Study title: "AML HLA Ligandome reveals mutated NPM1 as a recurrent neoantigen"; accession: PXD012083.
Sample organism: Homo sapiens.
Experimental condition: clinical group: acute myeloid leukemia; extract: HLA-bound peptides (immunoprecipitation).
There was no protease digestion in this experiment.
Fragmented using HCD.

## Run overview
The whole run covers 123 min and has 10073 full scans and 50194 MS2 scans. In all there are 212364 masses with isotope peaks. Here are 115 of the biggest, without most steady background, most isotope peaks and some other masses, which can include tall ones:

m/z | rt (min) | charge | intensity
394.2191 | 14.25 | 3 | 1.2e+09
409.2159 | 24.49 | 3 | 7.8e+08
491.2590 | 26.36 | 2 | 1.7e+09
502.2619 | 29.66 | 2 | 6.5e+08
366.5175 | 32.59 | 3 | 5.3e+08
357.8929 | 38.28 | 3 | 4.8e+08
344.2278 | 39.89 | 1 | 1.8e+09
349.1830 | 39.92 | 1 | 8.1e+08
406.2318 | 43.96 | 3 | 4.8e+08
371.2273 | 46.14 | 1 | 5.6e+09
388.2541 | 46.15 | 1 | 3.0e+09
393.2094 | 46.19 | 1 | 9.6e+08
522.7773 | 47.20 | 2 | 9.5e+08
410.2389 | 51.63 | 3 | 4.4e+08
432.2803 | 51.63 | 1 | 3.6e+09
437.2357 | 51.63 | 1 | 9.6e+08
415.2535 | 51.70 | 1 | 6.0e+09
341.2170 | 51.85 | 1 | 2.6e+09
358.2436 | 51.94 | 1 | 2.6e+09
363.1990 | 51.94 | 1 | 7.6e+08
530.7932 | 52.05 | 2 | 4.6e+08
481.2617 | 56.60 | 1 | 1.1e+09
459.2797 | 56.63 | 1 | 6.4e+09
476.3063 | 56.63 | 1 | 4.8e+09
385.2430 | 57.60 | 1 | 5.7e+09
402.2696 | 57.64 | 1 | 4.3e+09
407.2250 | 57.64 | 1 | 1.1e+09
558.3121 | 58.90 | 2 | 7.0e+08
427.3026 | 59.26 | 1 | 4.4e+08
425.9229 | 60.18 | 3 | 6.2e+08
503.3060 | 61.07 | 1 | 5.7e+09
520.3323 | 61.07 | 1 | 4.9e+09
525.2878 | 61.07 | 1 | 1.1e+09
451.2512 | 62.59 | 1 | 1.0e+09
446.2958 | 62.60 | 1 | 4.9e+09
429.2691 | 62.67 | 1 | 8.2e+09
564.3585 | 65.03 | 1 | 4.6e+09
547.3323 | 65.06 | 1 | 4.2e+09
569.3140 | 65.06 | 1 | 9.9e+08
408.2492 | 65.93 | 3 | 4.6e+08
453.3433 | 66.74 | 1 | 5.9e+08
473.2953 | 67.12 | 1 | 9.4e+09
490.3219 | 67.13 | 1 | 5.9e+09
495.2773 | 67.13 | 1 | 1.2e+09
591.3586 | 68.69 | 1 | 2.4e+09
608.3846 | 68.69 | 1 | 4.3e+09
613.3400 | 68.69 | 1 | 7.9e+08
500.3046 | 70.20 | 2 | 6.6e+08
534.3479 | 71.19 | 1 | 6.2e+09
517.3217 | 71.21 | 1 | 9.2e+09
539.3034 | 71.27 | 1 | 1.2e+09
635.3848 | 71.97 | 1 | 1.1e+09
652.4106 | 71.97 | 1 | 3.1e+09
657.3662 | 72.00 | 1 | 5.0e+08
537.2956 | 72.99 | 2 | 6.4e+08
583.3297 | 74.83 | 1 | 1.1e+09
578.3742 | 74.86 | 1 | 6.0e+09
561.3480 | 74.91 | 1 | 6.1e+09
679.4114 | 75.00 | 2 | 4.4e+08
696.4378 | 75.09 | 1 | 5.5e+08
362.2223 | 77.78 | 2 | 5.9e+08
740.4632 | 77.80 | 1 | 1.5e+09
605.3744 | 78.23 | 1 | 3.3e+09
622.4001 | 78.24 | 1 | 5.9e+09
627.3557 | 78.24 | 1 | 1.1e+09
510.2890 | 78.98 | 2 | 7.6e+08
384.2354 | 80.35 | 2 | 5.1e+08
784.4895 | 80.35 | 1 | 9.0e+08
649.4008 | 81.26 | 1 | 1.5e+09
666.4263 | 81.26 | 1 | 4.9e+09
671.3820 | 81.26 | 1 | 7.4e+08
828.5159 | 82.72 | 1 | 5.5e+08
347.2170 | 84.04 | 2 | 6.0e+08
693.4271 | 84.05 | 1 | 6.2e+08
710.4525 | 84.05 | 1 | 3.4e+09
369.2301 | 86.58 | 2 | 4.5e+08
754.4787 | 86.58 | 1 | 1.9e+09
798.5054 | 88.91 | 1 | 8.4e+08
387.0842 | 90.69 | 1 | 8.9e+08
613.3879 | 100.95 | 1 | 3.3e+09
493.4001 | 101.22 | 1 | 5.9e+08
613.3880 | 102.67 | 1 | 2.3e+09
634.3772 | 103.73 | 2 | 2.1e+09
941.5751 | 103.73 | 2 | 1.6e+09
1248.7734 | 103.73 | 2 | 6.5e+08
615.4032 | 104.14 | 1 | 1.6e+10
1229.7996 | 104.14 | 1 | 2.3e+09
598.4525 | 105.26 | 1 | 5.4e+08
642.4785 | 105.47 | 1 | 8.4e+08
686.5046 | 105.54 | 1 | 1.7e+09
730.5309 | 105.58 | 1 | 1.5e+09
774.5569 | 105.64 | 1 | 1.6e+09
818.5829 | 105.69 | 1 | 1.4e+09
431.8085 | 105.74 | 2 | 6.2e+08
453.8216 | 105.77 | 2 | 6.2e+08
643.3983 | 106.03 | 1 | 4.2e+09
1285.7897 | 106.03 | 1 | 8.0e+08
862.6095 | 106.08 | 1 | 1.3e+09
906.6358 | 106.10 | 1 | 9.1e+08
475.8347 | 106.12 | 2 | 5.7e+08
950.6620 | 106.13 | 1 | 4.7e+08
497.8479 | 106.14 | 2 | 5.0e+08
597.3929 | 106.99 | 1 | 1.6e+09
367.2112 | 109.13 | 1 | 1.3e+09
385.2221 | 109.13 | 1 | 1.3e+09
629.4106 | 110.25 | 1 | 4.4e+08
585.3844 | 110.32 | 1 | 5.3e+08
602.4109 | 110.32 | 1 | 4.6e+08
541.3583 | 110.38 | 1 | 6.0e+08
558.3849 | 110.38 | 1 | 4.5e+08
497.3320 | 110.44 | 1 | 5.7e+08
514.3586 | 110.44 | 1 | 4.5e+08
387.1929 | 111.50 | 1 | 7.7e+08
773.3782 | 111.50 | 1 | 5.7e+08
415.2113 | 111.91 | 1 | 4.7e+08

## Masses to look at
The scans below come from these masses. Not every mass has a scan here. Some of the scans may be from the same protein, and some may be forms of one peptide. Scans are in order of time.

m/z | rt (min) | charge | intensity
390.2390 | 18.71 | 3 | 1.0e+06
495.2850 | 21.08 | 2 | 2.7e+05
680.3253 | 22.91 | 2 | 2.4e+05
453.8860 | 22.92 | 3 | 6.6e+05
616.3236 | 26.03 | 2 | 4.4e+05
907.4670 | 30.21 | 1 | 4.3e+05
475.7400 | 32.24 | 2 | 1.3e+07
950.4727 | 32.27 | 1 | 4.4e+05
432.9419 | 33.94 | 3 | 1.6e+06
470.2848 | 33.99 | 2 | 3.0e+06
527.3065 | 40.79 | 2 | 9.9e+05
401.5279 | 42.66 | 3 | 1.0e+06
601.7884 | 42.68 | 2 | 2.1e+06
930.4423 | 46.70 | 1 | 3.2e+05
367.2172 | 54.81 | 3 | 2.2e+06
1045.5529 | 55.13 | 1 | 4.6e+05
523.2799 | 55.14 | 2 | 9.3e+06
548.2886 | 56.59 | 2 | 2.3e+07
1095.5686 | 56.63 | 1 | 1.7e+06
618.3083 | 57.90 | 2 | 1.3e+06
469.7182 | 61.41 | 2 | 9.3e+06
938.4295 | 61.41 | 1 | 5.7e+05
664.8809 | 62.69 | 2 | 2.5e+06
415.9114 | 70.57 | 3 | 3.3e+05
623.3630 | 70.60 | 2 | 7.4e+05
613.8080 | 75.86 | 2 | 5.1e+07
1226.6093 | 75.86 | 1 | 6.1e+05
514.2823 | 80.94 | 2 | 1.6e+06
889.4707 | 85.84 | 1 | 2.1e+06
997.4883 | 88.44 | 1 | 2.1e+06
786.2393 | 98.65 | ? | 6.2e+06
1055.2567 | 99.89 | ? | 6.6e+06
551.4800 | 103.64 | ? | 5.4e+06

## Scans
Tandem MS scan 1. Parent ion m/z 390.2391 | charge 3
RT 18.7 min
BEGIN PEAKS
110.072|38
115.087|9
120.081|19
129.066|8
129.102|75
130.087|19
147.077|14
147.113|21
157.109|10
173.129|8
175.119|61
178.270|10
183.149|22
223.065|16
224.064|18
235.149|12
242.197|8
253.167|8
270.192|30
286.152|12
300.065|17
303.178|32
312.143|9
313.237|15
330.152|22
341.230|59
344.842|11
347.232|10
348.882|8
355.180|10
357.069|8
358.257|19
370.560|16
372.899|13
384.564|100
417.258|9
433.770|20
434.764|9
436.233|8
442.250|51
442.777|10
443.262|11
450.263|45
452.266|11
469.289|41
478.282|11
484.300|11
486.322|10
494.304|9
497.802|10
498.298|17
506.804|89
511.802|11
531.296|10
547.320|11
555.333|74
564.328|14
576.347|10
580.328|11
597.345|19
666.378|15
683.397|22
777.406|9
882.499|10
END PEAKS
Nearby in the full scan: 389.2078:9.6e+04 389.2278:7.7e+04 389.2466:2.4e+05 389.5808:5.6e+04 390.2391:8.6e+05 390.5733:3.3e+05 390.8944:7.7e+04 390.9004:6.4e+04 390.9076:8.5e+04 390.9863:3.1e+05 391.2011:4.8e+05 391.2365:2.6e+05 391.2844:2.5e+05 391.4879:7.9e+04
Explained peaks:
384.564,prec-NH3+++
506.804,y8++
555.333,y4-NH3
175.119,y1
341.230,b3
442.250,y3-NH3
450.263,y7++
469.289,b4
303.178,y2
270.192,b2
683.397,y5-NH3
433.770,b7++
597.345,b5
313.237,a3
235.149,b4++
286.152,y2-NH3
452.266,b4-NH3
882.499,y7-NH3
157.109,y1-H2O
497.802,b8++
242.197,a2
253.167,b2-NH3
Best hit: RLAQQLRQR
Conf.: almost certain
Protein: Vacuolar protein sorting-associated protein 51 homolog (VPS51, Q9UID3)

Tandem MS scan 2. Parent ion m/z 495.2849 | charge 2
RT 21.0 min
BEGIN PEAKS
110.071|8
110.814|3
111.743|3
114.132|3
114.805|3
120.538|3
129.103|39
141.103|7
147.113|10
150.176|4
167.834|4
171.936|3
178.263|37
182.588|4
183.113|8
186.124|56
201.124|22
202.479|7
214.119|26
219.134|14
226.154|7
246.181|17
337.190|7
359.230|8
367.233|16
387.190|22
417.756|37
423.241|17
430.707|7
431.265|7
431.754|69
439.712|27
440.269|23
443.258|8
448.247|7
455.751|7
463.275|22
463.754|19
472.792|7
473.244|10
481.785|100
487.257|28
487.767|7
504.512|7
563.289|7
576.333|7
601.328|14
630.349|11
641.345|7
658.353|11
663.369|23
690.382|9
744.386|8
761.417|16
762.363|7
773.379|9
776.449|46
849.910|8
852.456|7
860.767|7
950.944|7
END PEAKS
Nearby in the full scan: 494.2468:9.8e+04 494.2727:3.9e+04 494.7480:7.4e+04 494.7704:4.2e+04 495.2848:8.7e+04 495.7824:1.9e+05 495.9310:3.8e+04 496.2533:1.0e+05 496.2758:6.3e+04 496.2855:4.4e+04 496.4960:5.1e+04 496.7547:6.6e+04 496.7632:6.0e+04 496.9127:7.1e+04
Explained peaks:
186.124,a2
776.449,y7
129.103,y1-H2O
214.119,b2
663.369,y6
246.181,y2
147.113,y1
744.386,b7
576.333,y5
448.247,y4
Best hit: NVISKSDVK
Conf.: almost certain
Protein: Vacuolar protein sorting-associated protein 45 (VPS45, Q9NRW7)

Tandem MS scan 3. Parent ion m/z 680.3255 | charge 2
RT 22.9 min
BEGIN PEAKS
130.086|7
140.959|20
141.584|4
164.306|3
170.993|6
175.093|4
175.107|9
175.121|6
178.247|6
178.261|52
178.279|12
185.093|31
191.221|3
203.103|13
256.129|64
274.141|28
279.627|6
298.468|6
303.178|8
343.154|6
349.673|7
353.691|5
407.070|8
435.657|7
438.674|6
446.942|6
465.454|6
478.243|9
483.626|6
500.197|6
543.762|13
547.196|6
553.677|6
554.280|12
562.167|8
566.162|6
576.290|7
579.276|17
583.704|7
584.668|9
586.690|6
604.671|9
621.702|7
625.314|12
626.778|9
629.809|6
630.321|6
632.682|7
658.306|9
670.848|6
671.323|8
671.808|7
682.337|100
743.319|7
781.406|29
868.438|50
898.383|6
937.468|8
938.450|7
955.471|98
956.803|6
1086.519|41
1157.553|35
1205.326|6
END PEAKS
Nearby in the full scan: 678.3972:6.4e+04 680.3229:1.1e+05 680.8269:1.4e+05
Explained peaks:
682.337,y6
955.471,y9
256.129,b3-H2O
868.438,y8
1086.519,y10
1157.553,y11
185.093,b2-H2O
781.406,y7
274.141,b3
579.276,y11++
203.103,b2
543.762,y10++
625.314,y5
554.280,y4
175.107,a2
478.243,y9++
303.178,y2
671.323,prec-H2O++
937.468,y9-H2O
671.808,prec-NH3++
938.450,y9-NH3
175.121,y1
629.809,y12++
Best hit: TTAMSSVGANHQR
Conf.: almost certain
Protein: Host cell factor 1 (HCFC1, P51610)

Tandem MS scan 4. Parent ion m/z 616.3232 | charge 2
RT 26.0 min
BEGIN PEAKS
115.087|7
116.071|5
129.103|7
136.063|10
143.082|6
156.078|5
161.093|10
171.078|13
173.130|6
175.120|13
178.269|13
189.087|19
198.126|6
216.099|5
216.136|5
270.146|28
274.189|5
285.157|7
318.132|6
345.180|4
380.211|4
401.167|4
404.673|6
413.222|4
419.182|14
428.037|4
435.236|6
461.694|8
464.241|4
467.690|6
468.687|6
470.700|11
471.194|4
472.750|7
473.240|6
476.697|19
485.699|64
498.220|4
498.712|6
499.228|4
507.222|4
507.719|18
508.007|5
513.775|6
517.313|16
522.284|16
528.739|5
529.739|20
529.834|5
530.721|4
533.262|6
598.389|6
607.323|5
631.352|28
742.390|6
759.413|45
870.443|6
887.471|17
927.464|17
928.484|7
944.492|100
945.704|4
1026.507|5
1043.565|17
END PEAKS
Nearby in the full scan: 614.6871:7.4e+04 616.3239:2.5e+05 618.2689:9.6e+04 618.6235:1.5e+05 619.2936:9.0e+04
Explained peaks:
944.492,y9
759.413,y7
631.352,y6
270.146,b3-H2O
189.087,b2
1043.565,y10
927.464,y9-NH3
887.471,y8
522.284,y10++
517.313,y5
171.078,b2-H2O
175.120,y1
161.093,a2
285.157,int. VGQ
472.750,y9++
742.390,y7-NH3
435.236,y8-H2O++
513.775,y10-NH3++
870.443,y8-NH3
473.240,b5
607.323,prec-H2O++
274.189,y2
464.241,y9-NH3++
380.211,y7++
345.180,b4
Best hit: STVGQQNGSVVR
Conf.: almost certain
Protein: Host cell factor 1 (HCFC1, P51610)

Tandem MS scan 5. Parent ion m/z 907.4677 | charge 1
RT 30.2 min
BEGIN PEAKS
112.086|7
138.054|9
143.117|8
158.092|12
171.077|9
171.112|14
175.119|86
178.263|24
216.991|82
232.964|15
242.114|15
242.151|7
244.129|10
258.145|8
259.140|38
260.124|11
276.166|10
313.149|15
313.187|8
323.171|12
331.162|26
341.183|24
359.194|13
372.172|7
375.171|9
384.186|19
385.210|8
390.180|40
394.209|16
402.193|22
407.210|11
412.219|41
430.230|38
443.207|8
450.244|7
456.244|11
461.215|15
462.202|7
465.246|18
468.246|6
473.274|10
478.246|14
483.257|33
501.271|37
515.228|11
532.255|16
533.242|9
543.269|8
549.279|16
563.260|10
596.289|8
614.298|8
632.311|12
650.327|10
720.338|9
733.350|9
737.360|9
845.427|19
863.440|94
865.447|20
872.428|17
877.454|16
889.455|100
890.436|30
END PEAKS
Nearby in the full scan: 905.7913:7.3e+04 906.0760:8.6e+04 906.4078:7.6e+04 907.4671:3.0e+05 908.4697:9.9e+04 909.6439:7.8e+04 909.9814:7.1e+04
Explained peaks:
889.455,prec-H2O
175.119,y1
412.219,b5-H2O
430.230,b5
501.271,b6
483.257,b6-H2O
890.436,prec-NH3
331.162,int. STAA
341.183,b4-H2O
549.279,y5
532.255,y5-NH3
242.114,int. STA-H2O
461.215,y4-NH3
171.112,b2
478.246,y4
359.194,b4
632.311,b7
260.124,int. STA
407.210,y3
276.166,y2
244.129,int. TAA
473.274,a6
650.327,y6
720.338,y7-NH3
375.171,int. TAAM
733.350,b8
737.360,y7
614.298,b7-H2O
258.145,b3
143.117,a2
112.086,immonium R-NH3
Best hit: AVSTAAMTR
Conf.: almost certain
Protein: Host cell factor 1 (HCFC1, P51610)

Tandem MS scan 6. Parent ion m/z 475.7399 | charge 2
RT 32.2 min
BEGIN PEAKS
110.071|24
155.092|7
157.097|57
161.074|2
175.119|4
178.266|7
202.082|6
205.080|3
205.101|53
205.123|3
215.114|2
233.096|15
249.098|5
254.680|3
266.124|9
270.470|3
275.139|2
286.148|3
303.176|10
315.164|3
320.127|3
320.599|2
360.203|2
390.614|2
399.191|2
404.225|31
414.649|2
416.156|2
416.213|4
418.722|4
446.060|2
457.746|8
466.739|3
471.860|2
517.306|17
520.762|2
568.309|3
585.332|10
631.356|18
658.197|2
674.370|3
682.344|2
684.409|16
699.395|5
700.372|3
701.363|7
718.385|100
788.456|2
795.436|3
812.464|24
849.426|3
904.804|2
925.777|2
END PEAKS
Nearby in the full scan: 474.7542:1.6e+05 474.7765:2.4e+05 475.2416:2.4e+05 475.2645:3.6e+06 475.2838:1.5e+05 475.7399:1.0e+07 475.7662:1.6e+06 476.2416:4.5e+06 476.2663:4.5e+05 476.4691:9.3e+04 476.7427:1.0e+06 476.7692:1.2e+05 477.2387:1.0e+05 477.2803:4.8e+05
Explained peaks:
718.385,y7
205.101,a2
404.225,y4
631.356,y6
517.306,y5
233.096,b2
303.176,y3
701.363,y7-NH3
202.082,int. SN
416.213,y8-H2O++
175.119,y1
315.164,int. SNI
700.372,y7-H2O
286.148,y3-NH3
849.426,y8
466.739,prec-H2O++
320.127,b3
416.156,b4-H2O
215.114,y2-NH3
Best hit: TMSNITAGR
Conf.: almost certain
Protein: Importin subunit alpha-1 (KPNA2, P52292)

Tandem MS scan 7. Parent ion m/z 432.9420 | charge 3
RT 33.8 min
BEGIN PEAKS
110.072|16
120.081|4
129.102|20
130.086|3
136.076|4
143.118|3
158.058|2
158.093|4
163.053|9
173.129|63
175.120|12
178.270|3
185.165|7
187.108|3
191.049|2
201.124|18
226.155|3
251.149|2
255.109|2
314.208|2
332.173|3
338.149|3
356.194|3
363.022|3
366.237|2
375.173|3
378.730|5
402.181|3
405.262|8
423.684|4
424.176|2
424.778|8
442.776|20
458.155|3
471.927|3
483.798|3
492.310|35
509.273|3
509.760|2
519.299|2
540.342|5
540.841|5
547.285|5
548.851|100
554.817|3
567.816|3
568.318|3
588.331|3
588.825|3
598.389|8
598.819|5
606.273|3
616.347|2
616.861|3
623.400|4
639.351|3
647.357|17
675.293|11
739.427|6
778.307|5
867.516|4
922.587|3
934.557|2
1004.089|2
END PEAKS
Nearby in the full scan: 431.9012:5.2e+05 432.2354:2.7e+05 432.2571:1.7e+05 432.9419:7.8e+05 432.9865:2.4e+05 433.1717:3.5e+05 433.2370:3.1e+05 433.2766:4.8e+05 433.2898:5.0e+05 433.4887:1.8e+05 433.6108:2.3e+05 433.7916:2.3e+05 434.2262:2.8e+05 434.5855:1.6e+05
Explained peaks:
548.851,y10++
173.129,a2
492.310,y9++
442.776,y8++
201.124,b2
175.120,y1
598.389,b6
739.427,y7-NH3
378.730,y7++
540.841,y10-NH3++ M+1
540.342,y10-NH3++
158.093,y1-NH3
867.516,y8-NH3
483.798,y9-NH3++
366.237,y10+++
314.208,b3
Best hit: TVIVKGPRGTLR
Conf.: almost certain
Protein: Large ribosomal subunit protein uL6 (RPL9, P32969)

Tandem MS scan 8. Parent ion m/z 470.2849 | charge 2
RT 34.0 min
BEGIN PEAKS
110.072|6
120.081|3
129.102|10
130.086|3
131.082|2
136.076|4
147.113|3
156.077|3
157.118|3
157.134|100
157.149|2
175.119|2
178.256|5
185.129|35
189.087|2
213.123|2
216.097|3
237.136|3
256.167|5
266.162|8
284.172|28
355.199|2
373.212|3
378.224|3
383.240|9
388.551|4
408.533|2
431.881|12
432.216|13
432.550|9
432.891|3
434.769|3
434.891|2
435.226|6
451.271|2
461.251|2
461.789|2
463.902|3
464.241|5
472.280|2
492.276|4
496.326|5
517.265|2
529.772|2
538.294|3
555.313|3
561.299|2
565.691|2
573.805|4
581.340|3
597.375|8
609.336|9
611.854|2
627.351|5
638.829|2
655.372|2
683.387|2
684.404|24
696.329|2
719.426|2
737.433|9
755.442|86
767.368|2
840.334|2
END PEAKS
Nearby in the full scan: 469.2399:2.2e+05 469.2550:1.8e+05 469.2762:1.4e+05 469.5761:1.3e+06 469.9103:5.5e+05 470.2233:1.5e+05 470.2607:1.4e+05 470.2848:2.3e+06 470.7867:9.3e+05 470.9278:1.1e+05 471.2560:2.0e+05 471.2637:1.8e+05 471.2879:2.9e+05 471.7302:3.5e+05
Explained peaks:
157.134,a2
755.442,y7
185.129,b2
284.172,y2
684.404,y6
129.102,y1-H2O
383.240,y3
737.433,y7-H2O
597.375,y5
266.162,y2-H2O
110.072,immonium H
256.167,b3
496.326,y4
147.113,y1
378.224,y7++
373.212,int. IAST
237.136,int. VH
434.769,y8++
130.086,y1-NH3
451.271,int. TLVH
189.087,int. ST
Best hit: AIASTLVHK
Conf.: almost certain
Protein: Poly(A) polymerase alpha (PAPOLA, P51003)

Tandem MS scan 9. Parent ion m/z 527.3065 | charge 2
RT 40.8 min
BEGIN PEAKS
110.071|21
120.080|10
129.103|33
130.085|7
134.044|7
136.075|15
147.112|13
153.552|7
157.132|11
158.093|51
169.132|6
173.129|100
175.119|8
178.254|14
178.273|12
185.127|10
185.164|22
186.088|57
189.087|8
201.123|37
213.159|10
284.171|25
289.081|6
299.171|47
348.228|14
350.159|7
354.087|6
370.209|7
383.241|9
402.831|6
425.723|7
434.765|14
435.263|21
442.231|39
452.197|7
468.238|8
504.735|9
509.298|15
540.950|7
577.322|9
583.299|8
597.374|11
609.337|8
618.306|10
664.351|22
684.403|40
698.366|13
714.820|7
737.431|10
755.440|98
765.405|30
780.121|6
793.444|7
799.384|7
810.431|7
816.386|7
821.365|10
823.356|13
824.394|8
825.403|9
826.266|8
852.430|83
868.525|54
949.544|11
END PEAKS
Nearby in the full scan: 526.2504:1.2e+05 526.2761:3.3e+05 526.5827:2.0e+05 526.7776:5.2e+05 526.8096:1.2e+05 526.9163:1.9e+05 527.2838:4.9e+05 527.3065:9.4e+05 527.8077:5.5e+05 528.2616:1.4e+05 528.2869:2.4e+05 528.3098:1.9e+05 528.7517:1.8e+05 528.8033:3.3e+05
Compared with scan 8, the neutral mass is about 114.04 Da heavier. Shared peaks include scan 8's y1, y2, y3, y5, y6, y7 and y8++. Shifted by that mass: that scan's b2 to 299.171 (b3 here), b3 to 370.209 (b4 here).
Explained peaks:
755.440,y7
186.088,b2
868.525,y8
158.093,a2
299.171,b3
684.403,y6
129.103,y1-H2O
284.171,y2
110.071,immonium H
434.765,y8++
147.112,y1
597.374,y5
737.431,y7-H2O
383.241,y3
370.209,b4
130.085,y1-NH3
Best hit: NAIASTLVHK
Conf.: almost certain
Protein: Poly(A) polymerase alpha (PAPOLA, P51003)

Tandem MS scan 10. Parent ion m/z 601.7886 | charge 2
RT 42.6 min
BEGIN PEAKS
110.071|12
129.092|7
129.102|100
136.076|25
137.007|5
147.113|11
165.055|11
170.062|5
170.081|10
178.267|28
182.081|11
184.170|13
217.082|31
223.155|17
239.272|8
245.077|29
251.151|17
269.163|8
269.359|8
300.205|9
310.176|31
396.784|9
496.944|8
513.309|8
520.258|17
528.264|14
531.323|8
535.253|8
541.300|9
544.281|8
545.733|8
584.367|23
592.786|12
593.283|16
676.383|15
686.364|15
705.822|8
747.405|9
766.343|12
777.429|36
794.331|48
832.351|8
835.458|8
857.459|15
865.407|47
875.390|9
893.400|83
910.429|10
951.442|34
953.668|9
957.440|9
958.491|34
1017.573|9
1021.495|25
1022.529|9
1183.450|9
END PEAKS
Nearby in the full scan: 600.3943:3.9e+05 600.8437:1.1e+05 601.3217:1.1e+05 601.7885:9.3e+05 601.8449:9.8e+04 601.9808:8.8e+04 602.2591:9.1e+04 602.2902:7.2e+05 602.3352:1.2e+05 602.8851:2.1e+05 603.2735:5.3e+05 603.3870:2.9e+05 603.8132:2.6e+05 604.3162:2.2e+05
Explained peaks:
893.400,b7
794.331,b6
865.407,a7
958.491,y7
217.082,a2
310.176,y2
245.077,b2
1021.495,b8
136.076,immonium Y
593.283,prec-H2O++ M+1
857.459,y6
676.383,y5-H2O
592.786,prec-H2O++
182.081,y1
875.390,b7-H2O
Best hit: DETYREVKY
Conf.: almost certain
Protein: Protein unc-93 homolog B1 (UNC93B1, Q9H1C4)

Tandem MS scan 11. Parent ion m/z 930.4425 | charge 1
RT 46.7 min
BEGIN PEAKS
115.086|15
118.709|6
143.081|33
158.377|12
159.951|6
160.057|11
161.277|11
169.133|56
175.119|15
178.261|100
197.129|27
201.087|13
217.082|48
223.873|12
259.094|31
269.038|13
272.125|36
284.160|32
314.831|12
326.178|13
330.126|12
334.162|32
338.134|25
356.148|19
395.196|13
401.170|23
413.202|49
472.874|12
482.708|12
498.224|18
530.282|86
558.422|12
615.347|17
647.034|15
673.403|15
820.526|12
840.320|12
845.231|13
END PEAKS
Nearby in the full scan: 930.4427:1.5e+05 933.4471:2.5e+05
Explained peaks:
530.282,y5
413.202,int. EPVS
272.125,b3
143.081,b2
334.162,y3
284.160,int. PVS
338.134,int. EEP-H2O
401.170,b4
356.148,int. EEP
498.224,b5
115.086,a2
Best hit: AAEEPVSEV
Conf.: almost certain
Protein: Protein kinase C delta type (PRKCD, Q05655)

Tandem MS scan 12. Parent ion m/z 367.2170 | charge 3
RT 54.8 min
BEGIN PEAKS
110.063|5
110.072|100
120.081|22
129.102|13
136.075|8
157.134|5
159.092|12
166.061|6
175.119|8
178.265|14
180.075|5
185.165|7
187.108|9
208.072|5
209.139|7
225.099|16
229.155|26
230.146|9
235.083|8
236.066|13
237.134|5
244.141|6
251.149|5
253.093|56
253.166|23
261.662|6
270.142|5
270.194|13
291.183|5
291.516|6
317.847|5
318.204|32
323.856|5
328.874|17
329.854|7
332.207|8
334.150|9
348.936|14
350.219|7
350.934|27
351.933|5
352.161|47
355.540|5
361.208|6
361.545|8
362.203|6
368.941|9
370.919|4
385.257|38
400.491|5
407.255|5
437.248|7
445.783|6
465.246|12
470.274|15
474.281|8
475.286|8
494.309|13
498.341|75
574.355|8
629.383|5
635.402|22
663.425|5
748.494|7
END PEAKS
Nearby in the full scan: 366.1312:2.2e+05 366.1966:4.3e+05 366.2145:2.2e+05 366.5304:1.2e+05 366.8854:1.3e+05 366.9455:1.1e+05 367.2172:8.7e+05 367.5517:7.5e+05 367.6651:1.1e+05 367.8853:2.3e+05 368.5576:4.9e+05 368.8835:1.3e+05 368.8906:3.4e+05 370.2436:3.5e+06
Explained peaks:
110.072,immonium H
498.341,y4
253.093,b2
352.161,b3
385.257,y3
318.204,y5++
229.155,y2
635.402,y5
328.874,y8+++
225.099,a2
270.194,int. LR
465.246,b4
334.150,b3-H2O
361.545,prec-NH3+++
235.083,b2-H2O
437.248,a4
350.219,int. HVL
209.139,int. HV-CO
251.149,int. LH
237.134,int. HV
407.255,int. HLR
Best hit: DHVLHLRPL
Conf.: almost certain
Protein: Nucleolar protein 6 (NOL6, Q9H6R4)

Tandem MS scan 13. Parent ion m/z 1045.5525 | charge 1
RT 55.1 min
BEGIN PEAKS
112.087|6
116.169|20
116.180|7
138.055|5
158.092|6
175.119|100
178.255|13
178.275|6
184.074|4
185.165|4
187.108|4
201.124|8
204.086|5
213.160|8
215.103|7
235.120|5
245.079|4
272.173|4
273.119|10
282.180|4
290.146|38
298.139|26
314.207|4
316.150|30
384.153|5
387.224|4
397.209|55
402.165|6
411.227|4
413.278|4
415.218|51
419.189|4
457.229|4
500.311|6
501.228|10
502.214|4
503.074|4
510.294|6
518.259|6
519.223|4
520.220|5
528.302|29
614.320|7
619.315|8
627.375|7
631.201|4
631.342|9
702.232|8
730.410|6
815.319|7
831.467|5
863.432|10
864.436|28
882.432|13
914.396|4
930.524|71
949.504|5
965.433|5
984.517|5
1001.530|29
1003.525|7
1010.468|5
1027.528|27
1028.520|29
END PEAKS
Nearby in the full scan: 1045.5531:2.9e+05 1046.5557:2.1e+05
Explained peaks:
175.119,y1
930.524,y8
397.209,b4-H2O
415.218,b4
290.146,y2
316.150,b3
1028.520,prec-NH3
528.302,b5
501.228,y4-NH3
631.342,y5
213.160,int. VI
201.124,int. VT
215.103,b2
627.375,b6
614.320,y5-NH3
500.311,a5
518.259,y4
112.087,immonium R-NH3
730.410,y6
510.294,b5-H2O
831.467,y7
419.189,y3
387.224,a4
413.278,int. VTVI
185.165,int. VI-CO
187.108,a2
457.229,int. IVED
245.079,int. ED
314.207,int. TVI
Best hit: DVTVIVEDR
Conf.: almost certain
Protein: Transcriptional regulator Kaiso (ZBTB33, Q86T24)

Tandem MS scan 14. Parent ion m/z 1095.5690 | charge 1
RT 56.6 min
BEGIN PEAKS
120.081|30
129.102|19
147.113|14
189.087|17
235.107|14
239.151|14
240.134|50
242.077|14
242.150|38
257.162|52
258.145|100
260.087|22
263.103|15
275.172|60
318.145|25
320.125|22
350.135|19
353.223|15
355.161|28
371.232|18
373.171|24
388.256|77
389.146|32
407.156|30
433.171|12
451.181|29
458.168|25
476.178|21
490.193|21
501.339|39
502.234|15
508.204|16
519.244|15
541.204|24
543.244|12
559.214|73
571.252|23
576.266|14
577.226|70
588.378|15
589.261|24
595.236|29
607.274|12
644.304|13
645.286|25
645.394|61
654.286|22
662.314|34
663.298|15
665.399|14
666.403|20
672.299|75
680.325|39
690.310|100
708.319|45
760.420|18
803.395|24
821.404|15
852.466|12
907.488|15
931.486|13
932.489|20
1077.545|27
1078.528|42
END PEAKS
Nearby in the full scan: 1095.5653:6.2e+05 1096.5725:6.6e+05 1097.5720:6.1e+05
Explained peaks:
258.145,int. GSL
690.310,b7-H2O
388.256,y3
577.226,b6-H2O
645.394,y6
275.172,y2
257.162,y2-H2O
240.134,int. GSL-H2O
708.319,b7
501.339,y4
680.325,a7
242.150,int. IQ
120.081,immonium F
407.156,int. SFDG
595.236,b6
451.181,b4
803.395,b8-H2O
373.171,int. DGSL
320.125,int. FDG
260.087,int. DGS
490.193,b5-H2O
129.102,y1-H2O
350.135,int. SFD
760.420,y7
371.232,int. GSLI
189.087,b2
508.204,b5
588.378,y5
907.488,y8
821.404,b8
263.103,int. FD
147.113,y1
242.077,int. DGS-H2O
235.107,int. SF
Best hit: TSFDGSLIQK
Conf.: almost certain
Protein: Transcriptional regulator Kaiso (ZBTB33, Q86T24)

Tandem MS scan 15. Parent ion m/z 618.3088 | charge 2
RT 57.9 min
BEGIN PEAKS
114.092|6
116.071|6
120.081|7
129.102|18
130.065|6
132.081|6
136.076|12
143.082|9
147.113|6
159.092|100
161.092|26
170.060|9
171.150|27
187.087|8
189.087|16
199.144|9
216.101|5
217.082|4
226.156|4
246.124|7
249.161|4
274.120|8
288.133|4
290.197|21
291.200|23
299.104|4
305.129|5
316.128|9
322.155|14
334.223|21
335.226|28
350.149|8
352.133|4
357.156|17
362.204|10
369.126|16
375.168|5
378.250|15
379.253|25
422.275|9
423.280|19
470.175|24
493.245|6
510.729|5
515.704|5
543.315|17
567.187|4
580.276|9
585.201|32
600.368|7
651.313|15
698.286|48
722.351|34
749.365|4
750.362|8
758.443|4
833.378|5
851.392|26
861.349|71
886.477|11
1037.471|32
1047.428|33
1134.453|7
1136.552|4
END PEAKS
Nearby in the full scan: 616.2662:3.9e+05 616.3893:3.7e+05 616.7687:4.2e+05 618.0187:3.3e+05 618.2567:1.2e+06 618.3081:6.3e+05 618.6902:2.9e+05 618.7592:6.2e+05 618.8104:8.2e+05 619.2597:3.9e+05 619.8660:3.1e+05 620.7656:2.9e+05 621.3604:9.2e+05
Explained peaks:
159.092,immonium W
722.351,y7
1037.471,y9
171.150,a2
851.392,y8
129.102,y1-H2O
651.313,y6
362.204,y3
580.276,y5
199.144,b2
147.113,y1
493.245,y4
833.378,y8-H2O
510.729,y9-NH3++
Best hit: VVWEAASMSQK
Conf.: almost certain
Protein: Nucleolar protein 6 (NOL6, Q9H6R4)

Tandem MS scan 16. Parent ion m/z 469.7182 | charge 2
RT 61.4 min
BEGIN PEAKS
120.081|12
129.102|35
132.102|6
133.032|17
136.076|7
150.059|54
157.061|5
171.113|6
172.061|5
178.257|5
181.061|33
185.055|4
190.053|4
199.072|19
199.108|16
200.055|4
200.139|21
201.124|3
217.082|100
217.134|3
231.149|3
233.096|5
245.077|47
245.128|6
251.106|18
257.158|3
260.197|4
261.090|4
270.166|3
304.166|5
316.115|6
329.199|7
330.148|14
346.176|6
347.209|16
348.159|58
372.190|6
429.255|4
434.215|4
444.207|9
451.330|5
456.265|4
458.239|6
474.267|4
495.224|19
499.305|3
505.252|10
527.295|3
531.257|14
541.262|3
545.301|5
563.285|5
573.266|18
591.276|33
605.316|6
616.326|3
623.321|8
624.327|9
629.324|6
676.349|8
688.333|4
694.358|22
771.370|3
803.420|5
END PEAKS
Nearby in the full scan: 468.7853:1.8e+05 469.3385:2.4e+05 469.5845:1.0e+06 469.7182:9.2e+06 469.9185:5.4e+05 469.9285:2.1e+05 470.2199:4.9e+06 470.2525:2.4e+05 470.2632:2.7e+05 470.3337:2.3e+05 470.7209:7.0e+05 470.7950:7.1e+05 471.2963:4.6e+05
Explained peaks:
217.082,a2
348.159,y3
150.059,y1
245.077,b2
591.276,b5
694.358,y6
200.139,int. AK
495.224,y4
251.106,y2
573.266,b5-H2O
199.108,int. PT
347.209,int. AKF
330.148,y3-H2O
120.081,immonium F
444.207,b4
623.321,y5
676.349,y6-H2O
316.115,b3
171.113,int. PT-CO
245.128,int. FP
605.316,y5-H2O
346.176,int. FPT
233.096,y2-H2O
563.285,a5
688.333,b6
771.370,b7-H2O
217.134,int. FP-CO
Best hit: DEAKFPTM
Conf.: almost certain
Protein: Protein kinase C delta type (PRKCD, Q05655)

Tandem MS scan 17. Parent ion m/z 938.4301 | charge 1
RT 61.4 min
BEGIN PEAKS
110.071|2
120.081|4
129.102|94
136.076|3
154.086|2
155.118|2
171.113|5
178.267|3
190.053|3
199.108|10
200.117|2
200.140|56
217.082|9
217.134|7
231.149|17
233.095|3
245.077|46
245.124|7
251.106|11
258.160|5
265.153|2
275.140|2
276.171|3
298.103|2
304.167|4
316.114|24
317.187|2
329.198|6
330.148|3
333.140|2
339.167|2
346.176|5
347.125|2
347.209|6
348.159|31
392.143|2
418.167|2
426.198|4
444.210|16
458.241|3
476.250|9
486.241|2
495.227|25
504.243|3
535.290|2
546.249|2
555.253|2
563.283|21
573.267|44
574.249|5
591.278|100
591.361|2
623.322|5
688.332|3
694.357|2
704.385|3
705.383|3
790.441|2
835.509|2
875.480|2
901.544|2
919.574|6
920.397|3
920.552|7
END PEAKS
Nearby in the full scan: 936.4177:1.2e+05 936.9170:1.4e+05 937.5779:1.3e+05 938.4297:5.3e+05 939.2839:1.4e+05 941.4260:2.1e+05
The same neutral mass as scan 16, at another charge and at about the same time. The peaks in common include that scan's b4, b5, b6, y2, y3, y4, y5 and y6.
Explained peaks:
591.278,b5
200.140,int. AK
245.077,b2
573.267,b5-H2O
348.159,y3
495.227,y4
316.114,b3
563.283,a5
444.210,b4
251.106,y2
199.108,int. PT
217.082,a2
476.250,int. EAKF
347.209,int. AKF
346.176,int. FPT
623.322,y5
574.249,b5-NH3
171.113,int. PT-CO
120.081,immonium F
426.198,b4-H2O
276.171,int. KF
330.148,y3-H2O
688.332,b6
233.095,y2-H2O
694.357,y6
Best hit: DEAKFPTM
Conf.: almost certain
Protein: Protein kinase C delta type (PRKCD, Q05655)

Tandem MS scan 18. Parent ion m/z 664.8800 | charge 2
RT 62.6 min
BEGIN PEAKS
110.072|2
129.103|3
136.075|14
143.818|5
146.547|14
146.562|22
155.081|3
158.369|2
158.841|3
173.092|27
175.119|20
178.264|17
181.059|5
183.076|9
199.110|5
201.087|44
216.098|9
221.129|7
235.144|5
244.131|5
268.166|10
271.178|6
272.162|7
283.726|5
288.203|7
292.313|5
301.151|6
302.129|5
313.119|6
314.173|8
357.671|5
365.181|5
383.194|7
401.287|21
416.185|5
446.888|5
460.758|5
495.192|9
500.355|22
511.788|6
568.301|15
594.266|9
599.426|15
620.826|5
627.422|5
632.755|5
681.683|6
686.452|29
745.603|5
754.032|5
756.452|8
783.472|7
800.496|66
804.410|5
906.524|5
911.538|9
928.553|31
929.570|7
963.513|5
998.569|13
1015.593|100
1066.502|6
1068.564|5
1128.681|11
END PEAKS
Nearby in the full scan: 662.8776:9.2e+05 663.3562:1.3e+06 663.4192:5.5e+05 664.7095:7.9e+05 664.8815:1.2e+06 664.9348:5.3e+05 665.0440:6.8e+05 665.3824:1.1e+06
Explained peaks:
1015.593,y9
800.496,y7
201.087,b2
928.553,y8
686.452,y6
173.092,a2
500.355,y4
401.287,y3
175.119,y1
599.426,y5
998.569,y9-NH3
1128.681,y10
911.538,y8-NH3
216.098,int. SQ
183.076,b2-H2O
314.173,b3
288.203,y2
383.194,b4-H2O
272.162,int. AIS
783.472,y7-NH3
301.151,int. NSV
271.178,y2-NH3
Best hit: EAISQNSVVIIR
Conf.: almost certain
Protein: ATP-dependent RNA helicase A (DHX9, Q08211)

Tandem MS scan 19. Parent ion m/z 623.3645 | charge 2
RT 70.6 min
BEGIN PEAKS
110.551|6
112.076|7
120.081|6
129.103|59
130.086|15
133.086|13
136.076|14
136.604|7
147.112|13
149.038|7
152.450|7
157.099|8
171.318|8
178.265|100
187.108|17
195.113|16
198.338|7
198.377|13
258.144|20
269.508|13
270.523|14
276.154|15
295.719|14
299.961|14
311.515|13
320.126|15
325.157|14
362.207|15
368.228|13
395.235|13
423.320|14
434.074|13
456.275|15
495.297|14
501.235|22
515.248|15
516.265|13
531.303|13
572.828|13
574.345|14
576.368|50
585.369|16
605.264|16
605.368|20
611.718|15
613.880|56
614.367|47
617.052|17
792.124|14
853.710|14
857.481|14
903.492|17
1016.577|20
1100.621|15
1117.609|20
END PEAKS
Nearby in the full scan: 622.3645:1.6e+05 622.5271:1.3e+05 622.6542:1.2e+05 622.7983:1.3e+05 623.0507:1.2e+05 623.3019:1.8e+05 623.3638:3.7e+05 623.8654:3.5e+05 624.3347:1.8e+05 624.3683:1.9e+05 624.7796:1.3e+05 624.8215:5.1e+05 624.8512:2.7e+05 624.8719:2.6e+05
Explained peaks:
129.103,y1-H2O
614.367,prec-H2O++
1117.609,y9
1016.577,y8
258.144,y2-H2O
903.492,y7
585.369,y5-H2O
276.154,y2
130.086,y1-NH3
857.481,b7
147.112,y1
395.235,y6++
Best hit: KTINWTLLEK
Conf.: almost certain
Protein: Protein kinase C delta type (PRKCD, Q05655)

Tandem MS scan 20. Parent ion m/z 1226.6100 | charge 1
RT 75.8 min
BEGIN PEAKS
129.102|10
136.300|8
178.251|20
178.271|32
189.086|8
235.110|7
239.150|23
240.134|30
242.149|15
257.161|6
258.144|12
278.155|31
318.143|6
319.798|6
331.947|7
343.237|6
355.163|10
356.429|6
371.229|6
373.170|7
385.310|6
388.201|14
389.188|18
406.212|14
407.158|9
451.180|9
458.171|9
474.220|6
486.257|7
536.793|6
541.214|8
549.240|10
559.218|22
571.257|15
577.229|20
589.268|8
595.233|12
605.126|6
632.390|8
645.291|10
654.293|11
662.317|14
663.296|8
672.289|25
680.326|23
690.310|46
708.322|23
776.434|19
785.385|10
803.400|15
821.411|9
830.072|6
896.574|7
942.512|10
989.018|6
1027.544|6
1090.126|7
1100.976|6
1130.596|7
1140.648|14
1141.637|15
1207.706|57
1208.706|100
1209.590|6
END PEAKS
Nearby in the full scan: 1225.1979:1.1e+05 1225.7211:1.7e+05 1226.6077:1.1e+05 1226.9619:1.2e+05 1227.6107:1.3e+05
Relative to scan 14, this peptide measures about 131.04 Da heavier. Recurring here: scan 14's b2, b4, b6, b7 and b8. Shifted by that mass: scan 14's y1 to 278.155 (y2 here), y2 to 406.212 (y3 here), y4 to 632.390 (y5 here), y6 to 776.434 (y7 here).
Explained peaks:
690.310,b7-H2O
278.155,y2
240.134,int. GSL-H2O
680.326,a7
708.322,b7
577.229,b6-H2O
776.434,y7
803.400,b8-H2O
406.212,y3
388.201,y3-H2O
258.144,int. GSL
595.233,b6
821.411,b8
407.158,int. SFDG
451.180,b4
189.086,b2
632.390,y5
373.170,int. DGSL
371.229,int. GSLI
1209.590,prec-NH3
Best hit: TSFDGSLIQKM
Conf.: almost certain
Protein: Transcriptional regulator Kaiso (ZBTB33, Q86T24)

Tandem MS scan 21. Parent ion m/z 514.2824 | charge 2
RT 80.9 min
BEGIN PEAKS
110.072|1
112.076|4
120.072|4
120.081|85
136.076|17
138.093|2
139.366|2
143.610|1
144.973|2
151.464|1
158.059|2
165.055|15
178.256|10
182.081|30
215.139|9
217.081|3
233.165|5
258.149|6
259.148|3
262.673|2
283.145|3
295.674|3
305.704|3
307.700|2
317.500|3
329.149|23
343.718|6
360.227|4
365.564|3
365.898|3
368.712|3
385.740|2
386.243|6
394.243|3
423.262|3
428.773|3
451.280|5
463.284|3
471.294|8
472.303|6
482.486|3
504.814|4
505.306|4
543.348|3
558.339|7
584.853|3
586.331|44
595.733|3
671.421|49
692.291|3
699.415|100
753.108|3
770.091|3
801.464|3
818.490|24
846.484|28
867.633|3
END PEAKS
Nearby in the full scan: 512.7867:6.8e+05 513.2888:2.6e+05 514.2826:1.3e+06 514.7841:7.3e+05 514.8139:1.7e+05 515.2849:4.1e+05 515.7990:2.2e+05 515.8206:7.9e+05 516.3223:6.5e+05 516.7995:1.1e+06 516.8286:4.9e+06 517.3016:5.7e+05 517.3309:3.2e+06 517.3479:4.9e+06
Explained peaks:
699.415,b7
120.081,immonium F
671.421,a7
586.331,b6
182.081,y1
846.484,b8
818.490,a8
329.149,y2
136.076,immonium Y
558.339,a6
258.149,b5++
Best hit: RTGSLALFY
Conf.: more likely than not

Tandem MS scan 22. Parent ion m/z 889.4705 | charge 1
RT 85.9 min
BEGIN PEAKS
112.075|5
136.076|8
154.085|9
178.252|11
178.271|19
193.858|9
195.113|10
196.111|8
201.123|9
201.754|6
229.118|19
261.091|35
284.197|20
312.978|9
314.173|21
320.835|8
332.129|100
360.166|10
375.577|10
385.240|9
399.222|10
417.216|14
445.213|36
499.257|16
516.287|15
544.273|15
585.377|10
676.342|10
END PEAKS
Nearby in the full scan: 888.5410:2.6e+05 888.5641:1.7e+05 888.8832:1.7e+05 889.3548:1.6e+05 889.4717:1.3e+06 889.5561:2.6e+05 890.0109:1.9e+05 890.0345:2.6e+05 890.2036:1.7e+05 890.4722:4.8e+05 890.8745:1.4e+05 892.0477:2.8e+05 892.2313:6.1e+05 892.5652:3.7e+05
Explained peaks:
332.129,b3
445.213,b4
261.091,b2
314.173,int. EAL
284.197,int. ALV
229.118,y2-H2O
516.287,a5
544.273,b5
417.216,a4
Best hit: MEALVVEV
Conf.: more likely than not
Protein: ATP-dependent RNA helicase A (DHX9, Q08211), if the peptide is right

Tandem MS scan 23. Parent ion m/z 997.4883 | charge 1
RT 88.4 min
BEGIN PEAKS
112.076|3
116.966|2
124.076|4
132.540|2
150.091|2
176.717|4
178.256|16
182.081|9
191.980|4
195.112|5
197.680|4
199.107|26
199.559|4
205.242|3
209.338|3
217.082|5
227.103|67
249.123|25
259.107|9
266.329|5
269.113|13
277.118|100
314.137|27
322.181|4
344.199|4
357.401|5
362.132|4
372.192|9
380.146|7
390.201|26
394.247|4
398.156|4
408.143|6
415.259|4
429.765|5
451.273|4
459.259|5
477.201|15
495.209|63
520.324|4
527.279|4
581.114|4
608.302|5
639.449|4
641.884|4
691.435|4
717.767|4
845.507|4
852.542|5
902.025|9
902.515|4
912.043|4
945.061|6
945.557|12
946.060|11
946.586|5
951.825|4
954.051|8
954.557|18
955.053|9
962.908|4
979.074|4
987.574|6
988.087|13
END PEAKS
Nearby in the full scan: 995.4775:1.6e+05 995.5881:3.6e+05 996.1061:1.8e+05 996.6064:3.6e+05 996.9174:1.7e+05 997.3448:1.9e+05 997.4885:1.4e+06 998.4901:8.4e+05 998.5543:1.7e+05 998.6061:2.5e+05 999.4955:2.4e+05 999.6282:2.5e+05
Explained peaks:
277.118,b2
495.209,y4
314.137,int. PES
390.201,b3
249.123,a2
477.201,y4-H2O
269.113,y2
182.081,y1
380.146,y3-H2O
398.156,y3
Best hit: EFIIPESY
Conf.: almost certain
Protein: Transcriptional regulator Kaiso (ZBTB33, Q86T24)

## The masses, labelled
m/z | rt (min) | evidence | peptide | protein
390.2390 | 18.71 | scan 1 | RLAQQLRQR | VPS51
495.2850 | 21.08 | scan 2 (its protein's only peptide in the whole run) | NVISKSDVK | VPS45 (rests on one peptide)
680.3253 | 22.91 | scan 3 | TTAMSSVGANHQR | HCFC1
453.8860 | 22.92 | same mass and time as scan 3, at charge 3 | TTAMSSVGANHQR | HCFC1
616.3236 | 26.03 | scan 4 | STVGQQNGSVVR | HCFC1
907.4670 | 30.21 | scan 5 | AVSTAAMTR | HCFC1
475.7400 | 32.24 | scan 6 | TMSNITAGR | KPNA2
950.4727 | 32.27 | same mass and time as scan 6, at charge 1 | TMSNITAGR | KPNA2
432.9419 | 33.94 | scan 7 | TVIVKGPRGTLR | RPL9
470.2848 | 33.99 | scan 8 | AIASTLVHK | PAPOLA
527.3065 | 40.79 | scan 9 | NAIASTLVHK | PAPOLA
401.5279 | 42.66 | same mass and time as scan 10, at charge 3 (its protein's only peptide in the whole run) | DETYREVKY | UNC93B1 (rests on one peptide)
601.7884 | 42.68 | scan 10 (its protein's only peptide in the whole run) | DETYREVKY | UNC93B1 (rests on one peptide)
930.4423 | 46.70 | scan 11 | AAEEPVSEV | PRKCD
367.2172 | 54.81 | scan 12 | DHVLHLRPL | NOL6
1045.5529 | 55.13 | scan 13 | DVTVIVEDR | ZBTB33
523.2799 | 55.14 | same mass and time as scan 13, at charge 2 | DVTVIVEDR | ZBTB33
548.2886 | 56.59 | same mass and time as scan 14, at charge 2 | TSFDGSLIQK | ZBTB33
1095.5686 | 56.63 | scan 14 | TSFDGSLIQK | ZBTB33
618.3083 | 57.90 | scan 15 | VVWEAASMSQK | NOL6
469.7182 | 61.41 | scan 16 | DEAKFPTM | PRKCD
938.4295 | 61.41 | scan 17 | DEAKFPTM | PRKCD
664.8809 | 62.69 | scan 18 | EAISQNSVVIIR | DHX9
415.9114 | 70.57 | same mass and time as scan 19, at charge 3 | KTINWTLLEK | PRKCD
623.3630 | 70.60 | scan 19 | KTINWTLLEK | PRKCD
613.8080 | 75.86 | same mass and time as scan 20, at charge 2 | TSFDGSLIQKM | ZBTB33
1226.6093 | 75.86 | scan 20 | TSFDGSLIQKM | ZBTB33
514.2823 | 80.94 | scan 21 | RTGSLALFY (uncertain) | -
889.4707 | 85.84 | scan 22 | MEALVVEV (uncertain) | DHX9, if the peptide is right
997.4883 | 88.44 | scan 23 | EFIIPESY | ZBTB33
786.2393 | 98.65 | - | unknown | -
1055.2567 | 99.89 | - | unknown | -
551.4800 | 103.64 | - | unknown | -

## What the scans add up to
- Scans 3, 4 and 5: 3 peptides of Host cell factor 1 (HCFC1, P51610). These scans cover residues 1062-1073, 1121-1133 and 1236-1244 of its 2035 residues.
- Scans 8 and 9: 2 peptides of Poly(A) polymerase alpha (PAPOLA, P51003). These scans cover residues 262-271 of its 745 residues.
- Scans 11, 16, 17 and 19: 3 peptides of Protein kinase C delta type (PRKCD, Q05655). These scans cover residues 76-84, 135-142 and 604-613 of its 676 residues.
- Scans 12 and 15: 2 peptides of Nucleolar protein 6 (NOL6, Q9H6R4). These scans cover residues 471-479 and 601-611 of its 1146 residues.
- Scans 13, 14, 20 and 23: 4 peptides of Transcriptional regulator Kaiso (ZBTB33, Q86T24). These scans cover residues 33-41, 365-375 and 665-672 of its 672 residues.